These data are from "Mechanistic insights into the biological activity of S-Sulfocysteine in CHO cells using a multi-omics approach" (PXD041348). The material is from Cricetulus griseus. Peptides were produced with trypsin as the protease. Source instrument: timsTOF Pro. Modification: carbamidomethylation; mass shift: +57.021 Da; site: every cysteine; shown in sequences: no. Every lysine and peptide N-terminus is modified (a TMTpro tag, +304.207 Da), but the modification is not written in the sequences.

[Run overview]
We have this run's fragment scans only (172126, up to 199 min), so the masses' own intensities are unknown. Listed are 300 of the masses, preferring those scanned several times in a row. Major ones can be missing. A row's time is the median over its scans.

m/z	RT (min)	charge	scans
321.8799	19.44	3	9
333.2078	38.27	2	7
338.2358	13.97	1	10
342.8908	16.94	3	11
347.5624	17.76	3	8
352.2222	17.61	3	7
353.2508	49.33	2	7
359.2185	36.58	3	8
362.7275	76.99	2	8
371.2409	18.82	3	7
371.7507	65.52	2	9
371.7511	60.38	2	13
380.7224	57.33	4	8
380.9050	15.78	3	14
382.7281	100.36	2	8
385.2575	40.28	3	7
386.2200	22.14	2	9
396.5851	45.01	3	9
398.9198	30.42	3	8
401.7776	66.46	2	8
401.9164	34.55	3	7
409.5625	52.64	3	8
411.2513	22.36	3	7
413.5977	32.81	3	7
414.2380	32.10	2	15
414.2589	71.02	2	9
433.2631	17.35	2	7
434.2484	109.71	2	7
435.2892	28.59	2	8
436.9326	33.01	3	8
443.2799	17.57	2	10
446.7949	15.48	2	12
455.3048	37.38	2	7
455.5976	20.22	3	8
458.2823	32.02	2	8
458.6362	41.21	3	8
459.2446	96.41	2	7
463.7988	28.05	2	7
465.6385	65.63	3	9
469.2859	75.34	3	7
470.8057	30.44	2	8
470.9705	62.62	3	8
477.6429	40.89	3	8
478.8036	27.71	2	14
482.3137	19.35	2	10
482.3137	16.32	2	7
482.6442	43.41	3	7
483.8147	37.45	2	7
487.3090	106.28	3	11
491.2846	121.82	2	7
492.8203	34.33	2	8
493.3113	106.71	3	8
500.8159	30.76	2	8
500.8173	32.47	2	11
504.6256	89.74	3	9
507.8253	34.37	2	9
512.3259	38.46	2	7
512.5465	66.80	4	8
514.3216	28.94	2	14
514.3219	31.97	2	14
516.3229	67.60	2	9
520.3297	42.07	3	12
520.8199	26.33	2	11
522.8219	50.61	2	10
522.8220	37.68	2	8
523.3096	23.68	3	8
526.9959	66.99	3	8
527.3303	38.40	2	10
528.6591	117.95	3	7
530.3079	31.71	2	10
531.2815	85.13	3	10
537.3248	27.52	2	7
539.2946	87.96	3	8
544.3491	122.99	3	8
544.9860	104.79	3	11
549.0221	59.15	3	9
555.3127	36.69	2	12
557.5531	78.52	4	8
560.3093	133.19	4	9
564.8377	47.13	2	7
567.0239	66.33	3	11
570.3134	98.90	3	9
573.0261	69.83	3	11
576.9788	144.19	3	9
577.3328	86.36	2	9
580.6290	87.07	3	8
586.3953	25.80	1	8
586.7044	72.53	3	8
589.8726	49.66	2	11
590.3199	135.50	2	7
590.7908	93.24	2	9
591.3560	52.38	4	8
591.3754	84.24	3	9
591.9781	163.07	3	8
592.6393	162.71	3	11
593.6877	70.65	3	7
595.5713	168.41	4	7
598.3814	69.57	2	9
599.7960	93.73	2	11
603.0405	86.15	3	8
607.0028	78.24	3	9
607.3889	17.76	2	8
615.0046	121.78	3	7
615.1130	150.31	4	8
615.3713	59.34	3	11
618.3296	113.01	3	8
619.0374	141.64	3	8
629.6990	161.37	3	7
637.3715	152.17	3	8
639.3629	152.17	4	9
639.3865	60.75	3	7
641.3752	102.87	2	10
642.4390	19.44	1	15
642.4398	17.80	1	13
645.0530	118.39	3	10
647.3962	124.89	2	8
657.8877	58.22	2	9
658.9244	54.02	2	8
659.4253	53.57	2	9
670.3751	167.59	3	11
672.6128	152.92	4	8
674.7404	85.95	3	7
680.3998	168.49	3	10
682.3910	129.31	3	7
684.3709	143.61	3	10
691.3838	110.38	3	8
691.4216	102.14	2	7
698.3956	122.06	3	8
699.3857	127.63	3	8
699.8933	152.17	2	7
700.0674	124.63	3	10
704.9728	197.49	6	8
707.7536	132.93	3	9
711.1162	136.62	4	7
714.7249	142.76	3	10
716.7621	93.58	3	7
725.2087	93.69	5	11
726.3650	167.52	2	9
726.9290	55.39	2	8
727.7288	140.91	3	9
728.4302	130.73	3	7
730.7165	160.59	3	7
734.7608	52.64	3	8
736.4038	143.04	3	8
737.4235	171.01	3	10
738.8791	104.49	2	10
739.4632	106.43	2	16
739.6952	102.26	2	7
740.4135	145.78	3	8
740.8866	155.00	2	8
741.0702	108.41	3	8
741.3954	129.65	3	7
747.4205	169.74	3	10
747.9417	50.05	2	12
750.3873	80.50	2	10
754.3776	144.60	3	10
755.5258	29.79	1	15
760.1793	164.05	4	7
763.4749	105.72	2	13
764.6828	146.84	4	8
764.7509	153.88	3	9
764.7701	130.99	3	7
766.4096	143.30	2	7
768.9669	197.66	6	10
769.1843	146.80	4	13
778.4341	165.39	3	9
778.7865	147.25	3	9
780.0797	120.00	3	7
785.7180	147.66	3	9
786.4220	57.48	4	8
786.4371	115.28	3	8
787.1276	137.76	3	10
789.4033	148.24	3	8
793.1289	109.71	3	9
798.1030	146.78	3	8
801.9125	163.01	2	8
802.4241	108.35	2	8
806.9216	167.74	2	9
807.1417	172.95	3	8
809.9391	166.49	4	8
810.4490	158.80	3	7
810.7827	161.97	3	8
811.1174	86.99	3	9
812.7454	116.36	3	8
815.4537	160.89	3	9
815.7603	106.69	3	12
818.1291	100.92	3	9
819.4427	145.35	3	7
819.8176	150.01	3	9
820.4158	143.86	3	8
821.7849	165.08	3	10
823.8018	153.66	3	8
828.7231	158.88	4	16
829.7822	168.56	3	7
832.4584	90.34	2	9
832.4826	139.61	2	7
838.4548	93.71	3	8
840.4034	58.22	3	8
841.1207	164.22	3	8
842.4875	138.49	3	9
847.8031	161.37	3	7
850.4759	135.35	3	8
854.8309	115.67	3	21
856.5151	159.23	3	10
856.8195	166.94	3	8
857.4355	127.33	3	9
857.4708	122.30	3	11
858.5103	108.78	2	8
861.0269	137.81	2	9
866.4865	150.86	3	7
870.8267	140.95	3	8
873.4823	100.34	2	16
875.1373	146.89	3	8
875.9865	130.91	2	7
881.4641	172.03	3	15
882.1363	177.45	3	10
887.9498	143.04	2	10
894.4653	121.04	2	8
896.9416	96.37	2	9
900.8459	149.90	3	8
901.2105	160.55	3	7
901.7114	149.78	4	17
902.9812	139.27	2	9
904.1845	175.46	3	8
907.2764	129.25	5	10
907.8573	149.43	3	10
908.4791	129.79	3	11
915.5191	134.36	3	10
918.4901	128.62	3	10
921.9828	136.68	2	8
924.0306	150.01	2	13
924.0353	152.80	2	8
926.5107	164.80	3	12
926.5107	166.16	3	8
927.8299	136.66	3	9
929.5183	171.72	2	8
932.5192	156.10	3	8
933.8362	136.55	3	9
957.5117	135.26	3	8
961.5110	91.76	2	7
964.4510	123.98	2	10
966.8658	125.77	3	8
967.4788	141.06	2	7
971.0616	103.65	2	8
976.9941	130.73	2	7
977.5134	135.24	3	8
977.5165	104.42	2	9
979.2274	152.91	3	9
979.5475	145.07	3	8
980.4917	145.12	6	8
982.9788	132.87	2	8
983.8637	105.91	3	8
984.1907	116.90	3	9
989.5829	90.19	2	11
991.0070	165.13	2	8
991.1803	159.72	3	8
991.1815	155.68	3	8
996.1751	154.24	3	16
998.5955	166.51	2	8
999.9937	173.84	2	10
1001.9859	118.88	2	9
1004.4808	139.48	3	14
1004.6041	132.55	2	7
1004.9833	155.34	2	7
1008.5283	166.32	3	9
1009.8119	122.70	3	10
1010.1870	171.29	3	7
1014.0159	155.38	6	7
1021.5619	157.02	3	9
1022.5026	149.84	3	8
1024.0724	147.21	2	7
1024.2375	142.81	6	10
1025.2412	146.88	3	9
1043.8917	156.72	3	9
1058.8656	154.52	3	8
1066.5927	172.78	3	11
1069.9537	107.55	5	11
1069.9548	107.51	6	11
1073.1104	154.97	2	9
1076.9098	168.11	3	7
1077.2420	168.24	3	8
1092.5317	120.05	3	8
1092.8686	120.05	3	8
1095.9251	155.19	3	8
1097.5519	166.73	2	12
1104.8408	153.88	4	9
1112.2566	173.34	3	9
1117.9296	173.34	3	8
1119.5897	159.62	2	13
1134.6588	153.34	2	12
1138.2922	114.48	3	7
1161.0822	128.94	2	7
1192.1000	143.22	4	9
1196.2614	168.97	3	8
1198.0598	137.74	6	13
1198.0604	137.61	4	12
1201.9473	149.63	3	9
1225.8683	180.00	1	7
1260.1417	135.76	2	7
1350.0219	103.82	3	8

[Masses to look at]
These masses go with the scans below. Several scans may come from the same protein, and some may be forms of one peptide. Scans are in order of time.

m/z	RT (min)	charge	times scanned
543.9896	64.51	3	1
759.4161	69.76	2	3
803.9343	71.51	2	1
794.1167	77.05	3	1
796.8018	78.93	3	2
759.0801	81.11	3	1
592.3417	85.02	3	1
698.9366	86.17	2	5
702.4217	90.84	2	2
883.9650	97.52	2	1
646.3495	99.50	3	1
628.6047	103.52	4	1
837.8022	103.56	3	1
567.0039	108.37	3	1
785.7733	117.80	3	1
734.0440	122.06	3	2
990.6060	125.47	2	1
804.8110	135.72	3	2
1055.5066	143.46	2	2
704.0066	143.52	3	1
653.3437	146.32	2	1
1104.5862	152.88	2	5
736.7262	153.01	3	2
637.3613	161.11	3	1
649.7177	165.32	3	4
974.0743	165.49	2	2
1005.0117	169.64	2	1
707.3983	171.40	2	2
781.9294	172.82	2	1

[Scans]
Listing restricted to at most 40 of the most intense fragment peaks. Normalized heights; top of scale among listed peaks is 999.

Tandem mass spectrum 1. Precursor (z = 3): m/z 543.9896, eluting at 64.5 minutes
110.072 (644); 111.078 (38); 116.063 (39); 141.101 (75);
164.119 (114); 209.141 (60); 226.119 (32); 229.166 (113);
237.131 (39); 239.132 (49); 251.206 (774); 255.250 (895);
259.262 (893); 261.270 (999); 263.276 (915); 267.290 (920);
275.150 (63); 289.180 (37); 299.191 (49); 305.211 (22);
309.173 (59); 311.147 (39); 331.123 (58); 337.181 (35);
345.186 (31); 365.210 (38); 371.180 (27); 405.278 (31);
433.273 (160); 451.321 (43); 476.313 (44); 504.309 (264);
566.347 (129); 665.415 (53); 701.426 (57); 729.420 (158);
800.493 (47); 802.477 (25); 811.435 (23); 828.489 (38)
Marked peaks: imm. H = 110.072 | b2 = 504.309 | b1 = 433.273 | b4 = 729.420 | y2 = 566.347 | a4 = 701.426 | y3 = 665.415 | a5 = 800.493 | a2 = 476.313 | y1 = 451.321 | b5 = 828.489 | a1 = 405.278 | y4 = 802.477
Candidates:
1. QAPQVHVDK | 99%

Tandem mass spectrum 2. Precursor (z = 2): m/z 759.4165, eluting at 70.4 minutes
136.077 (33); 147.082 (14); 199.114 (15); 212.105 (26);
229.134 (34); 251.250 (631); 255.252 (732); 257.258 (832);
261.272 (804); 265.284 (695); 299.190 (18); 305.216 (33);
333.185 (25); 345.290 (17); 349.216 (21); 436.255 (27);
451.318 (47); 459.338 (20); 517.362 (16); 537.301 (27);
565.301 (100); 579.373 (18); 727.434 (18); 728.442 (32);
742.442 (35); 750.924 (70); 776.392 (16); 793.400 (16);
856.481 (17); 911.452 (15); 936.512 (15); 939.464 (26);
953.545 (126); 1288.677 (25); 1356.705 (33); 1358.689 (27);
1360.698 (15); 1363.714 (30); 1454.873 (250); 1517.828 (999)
Marked peaks: parent = 1517.828 | y5 = 953.545 | b2 = 565.301 | y1 = 451.318 | y3 = 742.442 | tag ion = 305.216 | imm. Y = 136.077 | b1 = 436.255 | a2 = 537.301 | b5 = 939.464 | y2 = 579.373 | y4 = 856.481 | b4 = 776.392 | y5-NH3 = 936.512
Candidates:
1. MEPNYQK | 90%

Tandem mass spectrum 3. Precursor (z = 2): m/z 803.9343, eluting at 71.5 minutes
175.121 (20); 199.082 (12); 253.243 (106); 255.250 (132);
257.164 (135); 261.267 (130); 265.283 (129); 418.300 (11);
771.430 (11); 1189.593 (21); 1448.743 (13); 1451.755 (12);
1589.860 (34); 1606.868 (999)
Marked peaks: parent = 1606.868 | y11 = 1189.593 | y1 = 175.121 | b1 = 418.300
Candidates:
1. ISASLQSQSPER | 60%
2. something else | 40%

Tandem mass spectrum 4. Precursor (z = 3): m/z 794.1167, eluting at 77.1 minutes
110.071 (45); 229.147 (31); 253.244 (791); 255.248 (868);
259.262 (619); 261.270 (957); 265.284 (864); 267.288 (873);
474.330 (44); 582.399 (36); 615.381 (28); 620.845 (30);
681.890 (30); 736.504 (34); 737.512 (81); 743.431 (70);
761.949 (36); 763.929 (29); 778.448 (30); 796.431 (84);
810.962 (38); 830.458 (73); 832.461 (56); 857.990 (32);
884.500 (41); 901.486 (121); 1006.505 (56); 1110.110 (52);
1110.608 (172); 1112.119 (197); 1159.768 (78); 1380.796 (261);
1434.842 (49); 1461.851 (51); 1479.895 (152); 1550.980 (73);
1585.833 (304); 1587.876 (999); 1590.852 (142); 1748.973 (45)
Marked peaks: b7 = 1380.796 | b8 = 1479.895 | y5 = 901.486 | b1 = 737.512 | y4 = 830.458 | y3 = 743.431 | b8-H2O = 1461.851 | b11-H2O = 1748.973 | b10-NH3 2+ = 810.962 | b7-H2O 2+ = 681.890
Candidates:
1. KPNTETTVASEYK | 90%

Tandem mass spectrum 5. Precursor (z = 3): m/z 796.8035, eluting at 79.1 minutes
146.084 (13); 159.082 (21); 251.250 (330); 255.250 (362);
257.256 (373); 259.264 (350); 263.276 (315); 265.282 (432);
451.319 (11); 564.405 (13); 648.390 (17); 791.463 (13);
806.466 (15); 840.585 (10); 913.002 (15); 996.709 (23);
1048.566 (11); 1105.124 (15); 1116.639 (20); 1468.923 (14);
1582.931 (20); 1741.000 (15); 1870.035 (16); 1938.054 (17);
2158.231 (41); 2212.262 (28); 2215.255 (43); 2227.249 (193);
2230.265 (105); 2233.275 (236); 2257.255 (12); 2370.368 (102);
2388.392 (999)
Marked peaks: parent = 2388.392 | y3 = 996.709 | y8 = 1582.931 | b12 = 1938.054 | b3 = 648.390 | y11 = 1870.035 | y10 = 1741.000 | b11 2+ = 913.002 | b5 = 806.466 | y7 = 1468.923 | y2 = 564.405 | y1 = 451.319 | b7 = 1048.566
Candidates:
1. TIESANQQTDKLK | 90%

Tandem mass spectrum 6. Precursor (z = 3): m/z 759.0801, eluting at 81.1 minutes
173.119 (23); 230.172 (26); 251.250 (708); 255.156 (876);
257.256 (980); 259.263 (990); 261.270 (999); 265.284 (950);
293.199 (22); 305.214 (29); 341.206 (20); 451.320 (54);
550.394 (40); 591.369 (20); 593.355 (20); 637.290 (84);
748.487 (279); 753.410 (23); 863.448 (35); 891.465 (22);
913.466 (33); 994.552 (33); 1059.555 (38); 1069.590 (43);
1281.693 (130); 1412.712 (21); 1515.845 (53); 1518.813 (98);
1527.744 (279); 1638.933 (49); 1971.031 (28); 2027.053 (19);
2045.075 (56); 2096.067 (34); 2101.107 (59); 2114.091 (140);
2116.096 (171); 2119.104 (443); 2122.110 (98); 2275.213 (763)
Marked peaks: parent = 2275.213 | b8 = 1527.744 | y4 = 748.487 | b6 = 1281.693 | b3 = 637.290 | y1 = 451.320 | y9 = 1638.933 | b4 = 1069.590 | y2 = 550.394 | y6 = 994.552 | tag ion = 305.214 | parent-NH3 3+ = 753.410 | b7 = 1412.712
Candidates:
1. CGDKPDMDPTVK | 90%

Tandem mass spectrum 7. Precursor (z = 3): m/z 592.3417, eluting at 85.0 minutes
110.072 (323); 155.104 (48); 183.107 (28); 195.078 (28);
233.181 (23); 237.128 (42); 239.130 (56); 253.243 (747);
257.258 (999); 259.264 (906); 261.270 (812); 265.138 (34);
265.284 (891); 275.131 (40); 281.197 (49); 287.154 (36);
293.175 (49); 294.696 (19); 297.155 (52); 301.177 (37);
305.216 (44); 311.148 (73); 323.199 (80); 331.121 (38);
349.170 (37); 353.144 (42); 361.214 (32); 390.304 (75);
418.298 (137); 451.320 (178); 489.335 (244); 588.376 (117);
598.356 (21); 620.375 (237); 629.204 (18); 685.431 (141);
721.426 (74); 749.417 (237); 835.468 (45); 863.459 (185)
Marked peaks: imm. H = 110.072 | b2 = 489.335 | b4 = 749.417 | b3 = 620.375 | b5 = 863.459 | y1 = 451.320 | y3 = 685.431 | b1 = 418.298 | y2 = 588.376 | a1 = 390.304 | a4 = 721.426 | a5 = 835.468 | tag ion = 305.216 | y2 2+ = 294.696
Candidates:
1. IAMENINPHK | 99%

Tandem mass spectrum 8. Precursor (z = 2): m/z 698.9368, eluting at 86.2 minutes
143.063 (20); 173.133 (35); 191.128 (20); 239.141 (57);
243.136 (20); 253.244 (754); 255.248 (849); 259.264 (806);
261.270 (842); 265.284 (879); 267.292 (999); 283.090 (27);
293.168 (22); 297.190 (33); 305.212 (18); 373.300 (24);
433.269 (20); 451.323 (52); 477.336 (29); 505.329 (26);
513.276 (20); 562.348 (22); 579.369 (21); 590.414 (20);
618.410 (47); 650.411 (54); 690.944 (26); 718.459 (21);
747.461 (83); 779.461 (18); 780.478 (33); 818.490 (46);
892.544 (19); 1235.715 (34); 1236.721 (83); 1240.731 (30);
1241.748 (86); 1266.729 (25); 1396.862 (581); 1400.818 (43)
Marked peaks: parent = 1396.862 | b4 = 747.461 | y3 = 650.411 | y1 = 451.323 | b3 = 618.410 | b5 = 818.490 | a2 = 477.336 | b2 = 505.329 | y2-NH3 = 562.348 | y2 = 579.369 | a3 = 590.414 | y5 = 892.544 | y4 = 779.461 | tag ion = 305.212
Candidates:
1. SILEAQK | 75%
2. SLLEAQK | 10%
3. SLIEAQK | 10%
Mass alone cannot separate the I and L versions.

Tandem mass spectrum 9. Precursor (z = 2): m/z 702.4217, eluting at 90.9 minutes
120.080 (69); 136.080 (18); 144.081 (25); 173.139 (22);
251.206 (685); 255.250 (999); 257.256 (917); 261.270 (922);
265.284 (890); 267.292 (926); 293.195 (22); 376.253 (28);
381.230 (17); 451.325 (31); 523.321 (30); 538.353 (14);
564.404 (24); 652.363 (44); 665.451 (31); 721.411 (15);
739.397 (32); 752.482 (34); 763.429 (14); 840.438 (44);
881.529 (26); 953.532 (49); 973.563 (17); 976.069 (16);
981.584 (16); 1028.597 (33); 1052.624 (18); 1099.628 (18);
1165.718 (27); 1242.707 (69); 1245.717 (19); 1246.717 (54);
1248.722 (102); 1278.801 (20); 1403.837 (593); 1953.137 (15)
Marked peaks: parent = 1403.837 | imm. F = 120.080 | b6 = 953.532 | b3 = 652.363 | b5 = 840.438 | y4 = 752.482 | y6 = 1028.597 | b4 = 739.397 | y3 = 665.451 | y1 = 451.325 | b2 = 523.321 | b1 = 376.253 | y5 = 881.529 | y2 = 564.404
Candidates:
1. AFESTLK | 90%

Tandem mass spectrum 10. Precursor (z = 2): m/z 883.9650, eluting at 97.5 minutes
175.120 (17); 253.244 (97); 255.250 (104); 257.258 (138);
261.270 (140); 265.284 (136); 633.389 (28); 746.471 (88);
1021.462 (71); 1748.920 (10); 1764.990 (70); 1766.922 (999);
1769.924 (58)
Marked peaks: parent = 1766.922 | b4 = 746.471 | y8 = 1021.462 | b3 = 633.389 | y1 = 175.120
Candidates:
1. QTVIPPPMCTYR | 90%

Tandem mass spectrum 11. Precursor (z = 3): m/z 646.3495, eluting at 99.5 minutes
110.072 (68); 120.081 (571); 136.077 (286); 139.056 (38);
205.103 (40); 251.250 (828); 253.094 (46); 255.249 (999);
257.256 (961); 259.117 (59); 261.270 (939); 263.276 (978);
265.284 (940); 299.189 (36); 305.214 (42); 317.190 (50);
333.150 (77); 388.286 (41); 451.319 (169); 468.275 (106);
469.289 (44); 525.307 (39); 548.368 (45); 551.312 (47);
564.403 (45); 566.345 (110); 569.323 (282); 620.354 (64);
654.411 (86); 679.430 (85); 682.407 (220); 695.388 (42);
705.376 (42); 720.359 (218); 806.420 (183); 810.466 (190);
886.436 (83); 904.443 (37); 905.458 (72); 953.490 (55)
Marked peaks: imm. F = 120.081 | imm. Y = 136.077 | b2 = 569.323 | b3 = 682.407 | b4 = 810.466 | y1 = 451.319 | y2 = 566.345 | b1 = 468.275 | a3 = 654.411 | y5-H2O = 905.458 | b2-H2O = 551.312 | y3 = 695.388 | tag ion = 305.214
Candidates:
1. YTIQFGNNEDK | 99%

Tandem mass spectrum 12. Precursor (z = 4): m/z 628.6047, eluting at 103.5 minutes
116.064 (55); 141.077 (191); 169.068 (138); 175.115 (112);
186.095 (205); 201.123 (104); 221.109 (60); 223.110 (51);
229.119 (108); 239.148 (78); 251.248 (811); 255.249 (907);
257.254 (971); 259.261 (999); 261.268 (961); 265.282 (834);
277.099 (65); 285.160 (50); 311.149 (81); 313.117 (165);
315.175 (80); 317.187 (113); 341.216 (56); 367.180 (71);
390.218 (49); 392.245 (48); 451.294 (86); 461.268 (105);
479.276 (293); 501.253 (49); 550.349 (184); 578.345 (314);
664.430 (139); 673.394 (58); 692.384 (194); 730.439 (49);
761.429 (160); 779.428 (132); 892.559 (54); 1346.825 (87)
Marked peaks: b3 = 578.345 | b2 = 479.276 | b4 = 692.384 | a3 = 550.349 | y3 = 664.430 | b5 = 779.428 | b2-H2O = 461.268 | y10 = 1346.825 | y5 = 892.559 | y11 2+ = 730.439 | b1 = 392.245
Candidates:
1. SSVNSASDLANVAVIDGKR | 99%

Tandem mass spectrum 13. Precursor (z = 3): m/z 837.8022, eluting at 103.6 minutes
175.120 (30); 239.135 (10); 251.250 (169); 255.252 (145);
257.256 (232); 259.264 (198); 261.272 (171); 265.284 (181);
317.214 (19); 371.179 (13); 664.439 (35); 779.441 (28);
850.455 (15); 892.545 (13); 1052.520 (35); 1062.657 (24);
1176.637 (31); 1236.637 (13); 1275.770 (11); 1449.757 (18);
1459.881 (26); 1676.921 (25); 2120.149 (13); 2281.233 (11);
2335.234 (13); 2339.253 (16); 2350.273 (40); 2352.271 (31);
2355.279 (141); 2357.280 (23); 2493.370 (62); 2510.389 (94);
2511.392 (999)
Marked peaks: parent = 2511.392 | b8 = 1052.520 | y3 = 664.439 | y1 = 175.120 | y12-NH3 2+ = 779.441 | y11 = 1459.881 | y7 = 1062.657 | b12 = 1449.757 | b6 = 850.455 | y5 = 892.545 | b10 = 1236.637 | y18 = 2120.149 | y9 = 1275.770
Candidates:
1. SSVNSASDLANVAVIDGKR | 90%

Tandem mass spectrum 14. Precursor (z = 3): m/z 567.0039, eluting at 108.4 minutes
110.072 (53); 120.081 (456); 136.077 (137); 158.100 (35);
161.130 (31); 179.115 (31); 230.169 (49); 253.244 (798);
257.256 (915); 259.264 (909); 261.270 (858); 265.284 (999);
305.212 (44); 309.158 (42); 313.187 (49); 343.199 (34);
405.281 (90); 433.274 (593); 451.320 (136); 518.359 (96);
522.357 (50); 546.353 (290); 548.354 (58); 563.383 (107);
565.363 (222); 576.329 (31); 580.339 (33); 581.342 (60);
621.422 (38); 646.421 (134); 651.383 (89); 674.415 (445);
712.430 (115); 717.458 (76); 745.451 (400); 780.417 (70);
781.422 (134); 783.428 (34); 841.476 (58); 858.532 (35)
Marked peaks: b1 = 433.274 | imm. F = 120.081 | b3 = 674.415 | b4 = 745.451 | b2 = 546.353 | y2 = 565.363 | y1 = 451.320 | a3 = 646.421 | y3 = 712.430 | a2 = 518.359 | a1 = 405.281 | a4 = 717.458 | y4 = 841.476 | int. LQA = 313.187 | tag ion = 305.212 | b5 = 858.532
Candidates:
1. QLQAIEFNK | 99%

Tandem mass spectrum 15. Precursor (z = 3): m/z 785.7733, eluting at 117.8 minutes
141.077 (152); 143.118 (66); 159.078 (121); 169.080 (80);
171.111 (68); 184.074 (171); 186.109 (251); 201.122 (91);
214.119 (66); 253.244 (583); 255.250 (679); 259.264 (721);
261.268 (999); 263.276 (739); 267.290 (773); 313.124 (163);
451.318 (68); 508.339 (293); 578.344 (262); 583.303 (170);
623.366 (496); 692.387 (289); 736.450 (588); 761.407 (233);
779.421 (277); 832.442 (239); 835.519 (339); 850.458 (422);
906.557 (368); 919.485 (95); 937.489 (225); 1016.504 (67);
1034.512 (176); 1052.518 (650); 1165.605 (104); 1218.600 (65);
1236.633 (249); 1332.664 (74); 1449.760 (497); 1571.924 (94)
Against scan 13, the neutral mass is about 156.09 Da lighter. The peaks in common include scan 13's b6, b8, b10 and b12. Shifted by that mass: scan 13's y5 to 736.450 (y4 here), y7 to 906.557 (y6 here).
Marked peaks: b8 = 1052.518 | y4 = 736.450 | b12 = 1449.760 | y3 = 623.366 | b6 = 850.458 | y6 = 906.557 | y5 = 835.519 | y2 = 508.339 | b4 = 692.387 | b5 = 779.421 | b3 = 578.344 | b10 = 1236.633 | b6-H2O = 832.442 | b5-H2O = 761.407 | b7 = 937.489 | b8-H2O = 1034.512 | int. SA = 159.078 | b9 = 1165.605 | b7-H2O = 919.485 | b11-H2O = 1332.664 | int. VA = 171.111 | y1 = 451.318 | int. VN = 214.119 | int. VA-CO = 143.118
Candidates:
1. SSVNSASDLANVAVIDGK | 99%

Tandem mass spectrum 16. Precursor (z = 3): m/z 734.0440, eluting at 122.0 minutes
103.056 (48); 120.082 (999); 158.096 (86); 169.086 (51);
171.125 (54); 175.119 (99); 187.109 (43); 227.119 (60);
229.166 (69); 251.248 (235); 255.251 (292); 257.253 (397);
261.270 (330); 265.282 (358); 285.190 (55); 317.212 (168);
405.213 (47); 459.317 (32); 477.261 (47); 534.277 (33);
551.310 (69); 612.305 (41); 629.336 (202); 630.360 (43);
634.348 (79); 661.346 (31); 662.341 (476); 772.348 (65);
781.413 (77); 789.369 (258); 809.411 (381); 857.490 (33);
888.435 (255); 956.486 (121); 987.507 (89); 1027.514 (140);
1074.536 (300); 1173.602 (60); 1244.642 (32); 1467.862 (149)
Marked peaks: imm. F = 120.082 | b4 = 662.341 | b5 = 809.411 | y10 = 1074.536 | y7 = 789.369 | y8 = 888.435 | y6 = 629.336 | b7 = 1027.514 | b6 = 956.486 | y1 = 175.119 | y9 = 987.507 | a4 = 634.348 | a5 = 781.413 | y7-NH3 = 772.348 | y11 = 1173.602 | b2 = 477.261 | int. FAVS = 405.213 | int. VS = 187.109 | y6-NH3 = 612.305 | b3 = 534.277 | y12 = 1244.642
Candidates:
1. GDGQFFAVSVVCPQTGAR | 99%

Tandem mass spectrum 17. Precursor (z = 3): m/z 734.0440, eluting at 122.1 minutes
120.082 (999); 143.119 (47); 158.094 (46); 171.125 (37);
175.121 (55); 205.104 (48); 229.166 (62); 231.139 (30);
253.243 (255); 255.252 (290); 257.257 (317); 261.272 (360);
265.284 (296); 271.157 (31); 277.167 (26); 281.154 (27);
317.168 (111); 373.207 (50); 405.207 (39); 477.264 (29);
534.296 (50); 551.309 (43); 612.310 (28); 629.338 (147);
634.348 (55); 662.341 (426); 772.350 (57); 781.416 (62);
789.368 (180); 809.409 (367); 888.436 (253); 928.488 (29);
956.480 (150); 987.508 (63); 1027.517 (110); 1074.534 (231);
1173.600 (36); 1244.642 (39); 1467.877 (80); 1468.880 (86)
Same precursor as scan 16 and at about the same time. Shared peaks include that scan's y1, y6, y7, y8, y9, y10, y11 and y12.
Marked peaks: imm. F = 120.082 | b4 = 662.341 | b5 = 809.409 | y8 = 888.436 | y10 = 1074.534 | y7 = 789.368 | b6 = 956.480 | y6 = 629.338 | b7 = 1027.517 | y9 = 987.508 | a5 = 781.416 | y7-NH3 = 772.350 | y1 = 175.121 | a4 = 634.348 | y1-NH3 = 158.094 | y12 = 1244.642 | y11 = 1173.600 | b2 = 477.264 | a6 = 928.488 | y6-NH3 = 612.310
Candidates:
1. GDGQFFAVSVVCPQTGAR | 99%

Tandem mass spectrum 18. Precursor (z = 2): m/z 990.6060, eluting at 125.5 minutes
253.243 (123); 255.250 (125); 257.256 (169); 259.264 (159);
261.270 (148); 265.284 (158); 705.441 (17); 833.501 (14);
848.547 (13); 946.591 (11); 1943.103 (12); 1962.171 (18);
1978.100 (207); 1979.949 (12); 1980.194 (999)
Marked peaks: parent = 1980.194 | b4 = 705.441 | b5 = 833.501 | y5 = 848.547 | b6 = 946.591
Candidates:
1. STVIQLADGQVLK | 90%

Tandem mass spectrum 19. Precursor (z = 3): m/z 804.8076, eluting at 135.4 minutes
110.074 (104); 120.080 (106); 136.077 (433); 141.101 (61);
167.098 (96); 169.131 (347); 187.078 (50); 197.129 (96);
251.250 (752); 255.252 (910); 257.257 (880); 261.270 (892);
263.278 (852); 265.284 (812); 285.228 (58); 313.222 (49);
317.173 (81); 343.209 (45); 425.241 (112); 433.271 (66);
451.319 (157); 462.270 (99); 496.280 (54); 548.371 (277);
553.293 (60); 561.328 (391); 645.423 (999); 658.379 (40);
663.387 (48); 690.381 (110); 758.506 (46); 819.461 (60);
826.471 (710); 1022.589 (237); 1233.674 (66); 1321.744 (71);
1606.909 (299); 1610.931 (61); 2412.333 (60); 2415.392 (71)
Marked peaks: y3 = 645.423 | b5 = 826.471 | imm. Y = 136.077 | b2 = 561.328 | y2 = 548.371 | b7 = 1022.589 | y1 = 451.319 | int. PVLD = 425.241 | int. PPAPV = 462.270 | b10 = 1321.744 | b9-NH3 = 1233.674 | b1 = 433.271 | int. PVLDAG = 553.293 | y4 = 758.506 | b3 = 658.379
Candidates:
1. QQPPAPVLDAGIYIPPK | 99%

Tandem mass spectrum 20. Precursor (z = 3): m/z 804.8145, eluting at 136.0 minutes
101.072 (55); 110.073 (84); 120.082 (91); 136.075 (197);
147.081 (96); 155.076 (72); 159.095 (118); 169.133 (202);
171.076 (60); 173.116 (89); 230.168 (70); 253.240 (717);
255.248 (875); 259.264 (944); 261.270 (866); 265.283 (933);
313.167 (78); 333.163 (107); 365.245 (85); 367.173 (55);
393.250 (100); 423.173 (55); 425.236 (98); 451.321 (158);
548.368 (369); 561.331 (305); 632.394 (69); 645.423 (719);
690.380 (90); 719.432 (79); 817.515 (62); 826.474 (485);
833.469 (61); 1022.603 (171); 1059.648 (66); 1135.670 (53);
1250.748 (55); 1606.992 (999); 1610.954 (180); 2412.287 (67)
Same precursor as scan 19. The peaks in common include scan 19's b2, b5, b7, y1, y2 and y3.
Marked peaks: y3 = 645.423 | b5 = 826.474 | y2 = 548.368 | b2 = 561.331 | imm. Y = 136.075 | b7 = 1022.603 | y1 = 451.321 | int. PVLD = 425.236 | imm. Q = 101.072 | b8 = 1135.670
Candidates:
1. QQPPAPVLDAGIYIPPK | 90%

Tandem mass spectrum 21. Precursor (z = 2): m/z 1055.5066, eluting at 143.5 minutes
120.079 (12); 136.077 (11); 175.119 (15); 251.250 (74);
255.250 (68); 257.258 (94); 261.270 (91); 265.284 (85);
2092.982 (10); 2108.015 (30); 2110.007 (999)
Marked peaks: parent = 2110.007 | y1 = 175.119 | imm. F = 120.079 | imm. Y = 136.077
Candidates:
1. CGPEYFTECLNFIR | 60%
2. something else | 40%

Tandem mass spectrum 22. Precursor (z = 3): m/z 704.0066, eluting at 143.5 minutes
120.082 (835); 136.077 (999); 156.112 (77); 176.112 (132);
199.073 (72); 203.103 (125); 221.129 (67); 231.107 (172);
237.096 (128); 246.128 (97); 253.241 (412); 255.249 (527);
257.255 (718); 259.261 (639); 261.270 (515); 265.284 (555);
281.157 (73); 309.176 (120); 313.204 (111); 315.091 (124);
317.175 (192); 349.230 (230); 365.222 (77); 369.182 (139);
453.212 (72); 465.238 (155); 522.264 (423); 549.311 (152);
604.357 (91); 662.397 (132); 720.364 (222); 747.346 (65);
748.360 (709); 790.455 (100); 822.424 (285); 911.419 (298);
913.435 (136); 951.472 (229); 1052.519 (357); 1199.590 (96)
Marked peaks: imm. Y = 136.077 | imm. F = 120.082 | b4 = 748.360 | b2 = 522.264 | y8 = 1052.519 | b5 = 911.419 | y6 = 822.424 | y7 = 951.472 | a4 = 720.364 | b1 = 465.238 | y4 = 549.311 | y5 = 662.397 | y9 = 1199.590
Candidates:
1. CGPEYFTECLNFIR | 99%

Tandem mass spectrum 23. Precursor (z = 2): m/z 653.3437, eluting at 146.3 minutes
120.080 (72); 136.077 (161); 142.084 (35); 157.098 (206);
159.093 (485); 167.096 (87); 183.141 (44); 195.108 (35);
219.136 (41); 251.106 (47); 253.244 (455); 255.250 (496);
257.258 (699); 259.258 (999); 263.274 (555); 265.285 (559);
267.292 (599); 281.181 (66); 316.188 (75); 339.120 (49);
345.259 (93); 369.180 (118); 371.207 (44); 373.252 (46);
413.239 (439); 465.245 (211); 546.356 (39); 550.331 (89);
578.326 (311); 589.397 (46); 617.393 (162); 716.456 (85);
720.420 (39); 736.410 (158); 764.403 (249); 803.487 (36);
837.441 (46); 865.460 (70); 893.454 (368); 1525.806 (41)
Marked peaks: imm. W = 159.093 | y4 = 413.239 | b4 = 893.454 | b2 = 578.326 | b3 = 764.403 | b1 = 465.245 | a3 = 736.410 | a2 = 550.331 | y3 = 316.188 | a4 = 865.460 | y2 = 219.136
Candidates:
1. CLWEPPSL | 99%

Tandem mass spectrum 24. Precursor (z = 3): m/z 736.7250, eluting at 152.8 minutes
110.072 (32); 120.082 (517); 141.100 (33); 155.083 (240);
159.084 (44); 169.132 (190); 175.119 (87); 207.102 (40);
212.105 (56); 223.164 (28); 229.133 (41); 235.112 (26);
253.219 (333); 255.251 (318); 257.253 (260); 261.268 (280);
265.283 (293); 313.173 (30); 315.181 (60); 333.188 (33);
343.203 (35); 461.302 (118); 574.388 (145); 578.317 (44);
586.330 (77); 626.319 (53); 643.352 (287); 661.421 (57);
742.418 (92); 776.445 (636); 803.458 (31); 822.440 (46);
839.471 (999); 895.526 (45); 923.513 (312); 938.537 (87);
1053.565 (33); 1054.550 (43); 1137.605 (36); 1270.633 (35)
Marked peaks: y9 = 839.471 | b5 = 776.445 | imm. F = 120.082 | b6 = 923.513 | y7 = 643.352 | int. GP = 155.083 | b3 = 574.388 | b2 = 461.302 | y8 = 742.418 | y1 = 175.119 | y10 = 938.537 | y6 = 586.330 | y3-H2O = 315.181 | b4 = 661.421 | y7-NH3 = 626.319 | y9-NH3 = 822.440 | b7 = 1054.550 | b8-H2O = 1137.605 | b9 = 1270.633 | y11 = 1053.565 | y3 = 333.188 | y7-H2O 2+ = 313.173
Candidates:
1. GVLSDFMTDVPVGPGVASR | 99%

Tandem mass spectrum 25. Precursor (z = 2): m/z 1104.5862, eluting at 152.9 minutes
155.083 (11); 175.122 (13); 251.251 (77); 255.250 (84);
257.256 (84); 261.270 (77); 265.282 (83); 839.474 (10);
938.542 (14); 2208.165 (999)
Same neutral mass as scan 24, at another charge and at about the same time. Shared peaks include scan 24's y1, y9 and y10.
Marked peaks: parent = 2208.165 | y10 = 938.542 | y1 = 175.122 | y9 = 839.474
Candidates:
1. GVLSDFMTDVPVGPGVASR | 60%
2. something else | 40%

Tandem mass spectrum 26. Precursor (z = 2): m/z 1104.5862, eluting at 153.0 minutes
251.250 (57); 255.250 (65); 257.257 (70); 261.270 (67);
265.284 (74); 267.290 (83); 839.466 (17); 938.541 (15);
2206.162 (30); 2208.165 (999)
Marked peaks: parent = 2208.165 | y9 = 839.466 | y10 = 938.541
Candidates:
1. GVLSDFMTDVPVGPGVASR | 60%
2. something else | 40%

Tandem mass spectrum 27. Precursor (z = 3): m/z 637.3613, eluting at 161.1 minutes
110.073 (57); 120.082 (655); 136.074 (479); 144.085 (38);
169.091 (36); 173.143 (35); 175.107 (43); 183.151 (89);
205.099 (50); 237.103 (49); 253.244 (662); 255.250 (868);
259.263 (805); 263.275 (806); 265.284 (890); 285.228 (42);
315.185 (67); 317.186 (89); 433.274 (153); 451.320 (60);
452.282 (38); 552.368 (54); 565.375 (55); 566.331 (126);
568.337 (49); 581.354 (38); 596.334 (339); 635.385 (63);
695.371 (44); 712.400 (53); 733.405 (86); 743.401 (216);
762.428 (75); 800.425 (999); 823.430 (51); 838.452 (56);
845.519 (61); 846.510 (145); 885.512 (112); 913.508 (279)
Marked peaks: imm. F = 120.082 | imm. Y = 136.074 | b2 = 566.331 | y5 = 635.385 | y7 = 845.519 | b4 = 823.430 | b3 = 695.371 | b1 = 452.282
Candidates:
1. FNEQIEPIYALLR | 99%

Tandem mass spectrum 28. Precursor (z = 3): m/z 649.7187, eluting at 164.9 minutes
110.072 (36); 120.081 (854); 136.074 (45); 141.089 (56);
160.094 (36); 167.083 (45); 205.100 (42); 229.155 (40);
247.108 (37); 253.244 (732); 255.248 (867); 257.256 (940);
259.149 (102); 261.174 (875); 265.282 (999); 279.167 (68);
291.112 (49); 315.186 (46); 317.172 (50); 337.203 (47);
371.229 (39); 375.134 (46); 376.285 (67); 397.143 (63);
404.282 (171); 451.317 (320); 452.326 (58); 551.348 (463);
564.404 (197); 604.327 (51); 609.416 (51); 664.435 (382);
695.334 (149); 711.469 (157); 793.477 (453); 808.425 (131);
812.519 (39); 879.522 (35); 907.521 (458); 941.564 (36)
Marked peaks: imm. F = 120.081 | b2 = 551.348 | b5 = 907.521 | b4 = 793.477 | b3 = 664.435 | y1 = 451.317 | y2 = 564.404 | b1 = 404.282 | y3 = 711.469 | a1 = 376.285 | y4 = 812.519 | y5 = 941.564 | a5 = 879.522
Candidates:
1. VFLENVETFIK | 99%

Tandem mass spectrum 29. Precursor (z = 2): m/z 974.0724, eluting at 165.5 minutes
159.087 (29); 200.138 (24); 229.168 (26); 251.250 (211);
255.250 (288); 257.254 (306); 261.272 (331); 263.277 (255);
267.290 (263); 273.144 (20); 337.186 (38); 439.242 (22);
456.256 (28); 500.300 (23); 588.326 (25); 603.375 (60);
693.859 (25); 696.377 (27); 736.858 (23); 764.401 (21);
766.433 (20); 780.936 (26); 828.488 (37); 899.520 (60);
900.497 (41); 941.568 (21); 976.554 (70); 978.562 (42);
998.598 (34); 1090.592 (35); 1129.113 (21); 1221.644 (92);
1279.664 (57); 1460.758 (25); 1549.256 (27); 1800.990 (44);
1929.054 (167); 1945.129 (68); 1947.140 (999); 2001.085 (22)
Marked peaks: parent = 1947.140 | y5 = 941.568
Candidates:
1. VFLENVETFIK | 60%
2. something else | 40%

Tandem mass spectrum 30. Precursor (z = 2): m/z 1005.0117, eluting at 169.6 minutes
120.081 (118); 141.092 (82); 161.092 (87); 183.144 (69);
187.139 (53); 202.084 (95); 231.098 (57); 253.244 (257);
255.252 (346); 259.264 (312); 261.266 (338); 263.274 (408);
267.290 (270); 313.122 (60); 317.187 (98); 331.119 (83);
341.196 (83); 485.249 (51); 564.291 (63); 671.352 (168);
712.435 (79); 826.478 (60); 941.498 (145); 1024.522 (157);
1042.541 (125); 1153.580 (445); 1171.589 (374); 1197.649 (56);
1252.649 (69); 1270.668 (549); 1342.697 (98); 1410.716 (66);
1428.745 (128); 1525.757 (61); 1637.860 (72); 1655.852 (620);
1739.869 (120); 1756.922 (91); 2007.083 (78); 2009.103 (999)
Marked peaks: b12 = 1655.852 | b8 = 1270.668 | b7-H2O = 1153.580 | b7 = 1171.589 | b6-H2O = 1024.522 | b5 = 941.498 | b10 = 1428.745 | b6 = 1042.541 | b13-NH3 = 1739.869 | imm. F = 120.081 | int. SN = 202.084 | b13 = 1756.922 | b3 = 712.435 | b12-H2O = 1637.860 | b8-H2O = 1252.649 | b10-H2O = 1410.716 | b11-NH3 = 1525.757 | b4 = 826.478 | int. TE = 231.098
Candidates:
1. FFINDTEVASNITSF | 99%

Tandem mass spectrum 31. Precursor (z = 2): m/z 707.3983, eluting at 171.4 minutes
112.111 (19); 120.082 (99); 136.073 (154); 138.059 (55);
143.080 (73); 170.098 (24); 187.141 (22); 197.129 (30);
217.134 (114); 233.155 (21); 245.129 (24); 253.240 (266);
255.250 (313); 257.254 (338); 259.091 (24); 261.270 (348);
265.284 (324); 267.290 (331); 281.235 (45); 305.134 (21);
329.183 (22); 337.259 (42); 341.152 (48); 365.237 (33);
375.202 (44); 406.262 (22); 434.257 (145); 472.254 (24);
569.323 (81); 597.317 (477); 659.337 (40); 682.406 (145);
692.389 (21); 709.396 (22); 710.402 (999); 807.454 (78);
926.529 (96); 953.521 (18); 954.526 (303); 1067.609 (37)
Marked peaks: b3 = 710.402 | b2 = 597.317 | b5 = 954.526 | imm. Y = 136.073 | b1 = 434.257 | a3 = 682.406 | int. PF-CO = 217.134 | imm. F = 120.082 | a5 = 926.529 | a2 = 569.323 | b4 = 807.454 | int. FLN = 375.202 | b6 = 1067.609 | int. PF = 245.129 | int. PFLN = 472.254 | y3-H2O = 329.183 | a1 = 406.262 | b3-H2O = 692.389
Candidates:
1. EYLPFLNTL | 99%

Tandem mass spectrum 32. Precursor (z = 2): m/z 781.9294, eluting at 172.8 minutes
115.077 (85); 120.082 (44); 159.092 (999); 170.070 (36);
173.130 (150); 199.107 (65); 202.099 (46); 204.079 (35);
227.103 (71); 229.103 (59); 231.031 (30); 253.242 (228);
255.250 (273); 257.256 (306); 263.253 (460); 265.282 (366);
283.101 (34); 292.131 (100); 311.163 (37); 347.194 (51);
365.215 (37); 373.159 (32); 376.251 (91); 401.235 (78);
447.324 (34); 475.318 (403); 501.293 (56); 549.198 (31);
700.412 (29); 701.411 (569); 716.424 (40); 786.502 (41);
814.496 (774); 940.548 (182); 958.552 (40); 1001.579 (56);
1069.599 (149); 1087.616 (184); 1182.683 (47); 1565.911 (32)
Marked peaks: imm. W = 159.092 | b5 = 814.496 | b4 = 701.411 | b2 = 475.318 | b7 = 1087.616 | b7-H2O = 1069.599 | y2 = 292.131 | b1 = 376.251 | int. PE = 227.103 | int. PE-CO = 199.107 | b8-H2O = 1182.683 | a5 = 786.502 | a2 = 447.324
Candidates:
1. AVPEIWSLACL | 99%

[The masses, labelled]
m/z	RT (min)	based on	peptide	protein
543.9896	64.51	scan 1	QAPQVHVDK	Elp1
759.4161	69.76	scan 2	MEPNYQK	Elp1
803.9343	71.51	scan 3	ISASLQSQSPER (uncertain)	Srp72, if the peptide is right
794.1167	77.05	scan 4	KPNTETTVASEYK	Wapl
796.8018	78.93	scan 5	TIESANQQTDKLK	Srp72
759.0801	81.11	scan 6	CGDKPDMDPTVK	Elp1
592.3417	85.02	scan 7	IAMENINPHK	Elp1
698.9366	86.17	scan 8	SILEAQK (I or L uncertain)	Elp1
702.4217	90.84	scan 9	AFESTLK	Elp1
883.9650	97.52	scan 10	QTVIPPPMCTYR	Elp1
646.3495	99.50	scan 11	YTIQFGNNEDK	Elp1
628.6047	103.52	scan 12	SSVNSASDLANVAVIDGKR	Elp1
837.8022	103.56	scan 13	SSVNSASDLANVAVIDGKR	Elp1
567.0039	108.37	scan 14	QLQAIEFNK	Srp72
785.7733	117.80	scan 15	SSVNSASDLANVAVIDGK	Elp1
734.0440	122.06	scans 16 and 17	GDGQFFAVSVVCPQTGAR	Elp1
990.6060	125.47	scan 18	STVIQLADGQVLK	Elp1
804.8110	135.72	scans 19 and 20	QQPPAPVLDAGIYIPPK	Elp1
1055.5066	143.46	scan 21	CGPEYFTECLNFIR (uncertain)	Elp1, if the peptide is right
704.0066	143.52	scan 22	CGPEYFTECLNFIR	Elp1
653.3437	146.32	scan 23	CLWEPPSL	Elp1
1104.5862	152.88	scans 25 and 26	GVLSDFMTDVPVGPGVASR (uncertain)	Uncharacterized protein C20orf135-like (G3HH02), if the peptide is right
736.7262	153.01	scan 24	GVLSDFMTDVPVGPGVASR	Uncharacterized protein C20orf135-like (G3HH02)
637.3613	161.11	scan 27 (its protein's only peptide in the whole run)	FNEQIEPIYALLR	General transcription factor IIE subunit 1 (A0A061I3D1) (rests on one peptide)
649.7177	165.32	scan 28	VFLENVETFIK	Elp1
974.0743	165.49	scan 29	VFLENVETFIK (uncertain)	Elp1, if the peptide is right
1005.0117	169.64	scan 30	FFINDTEVASNITSF	Elp1
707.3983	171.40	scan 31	EYLPFLNTL	Elp1
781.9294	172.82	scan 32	AVPEIWSLACL	Elp1

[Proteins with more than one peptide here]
- Scans 1, 2, 6, 7, 8, 9, 10, 11, 12, 13, 15, 16, 17, 18, 19, 20, 22, 23, 28, 30, 31 and 32: 19 peptides of Elongator complex protein 1 (Elp1, G3H9F5). These scans cover residues 202-219, 380-398, 406-417, 453-464, 486-496, 568-588, 630-644, 762-772, 825-834, 916-924, 927-933, 953-966, 1112-1118, 1147-1155, 1253-1259, 1264-1274 and 1302-1318 of its 1331 residues. Scans 21 and 29 may belong here too.
- Scans 5 and 14: 2 peptides of Signal recognition particle subunit SRP72 (Srp72, A0A061IR05). These scans cover residues 100-112 and 302-310 of its 671 residues. Scan 3 may belong here too.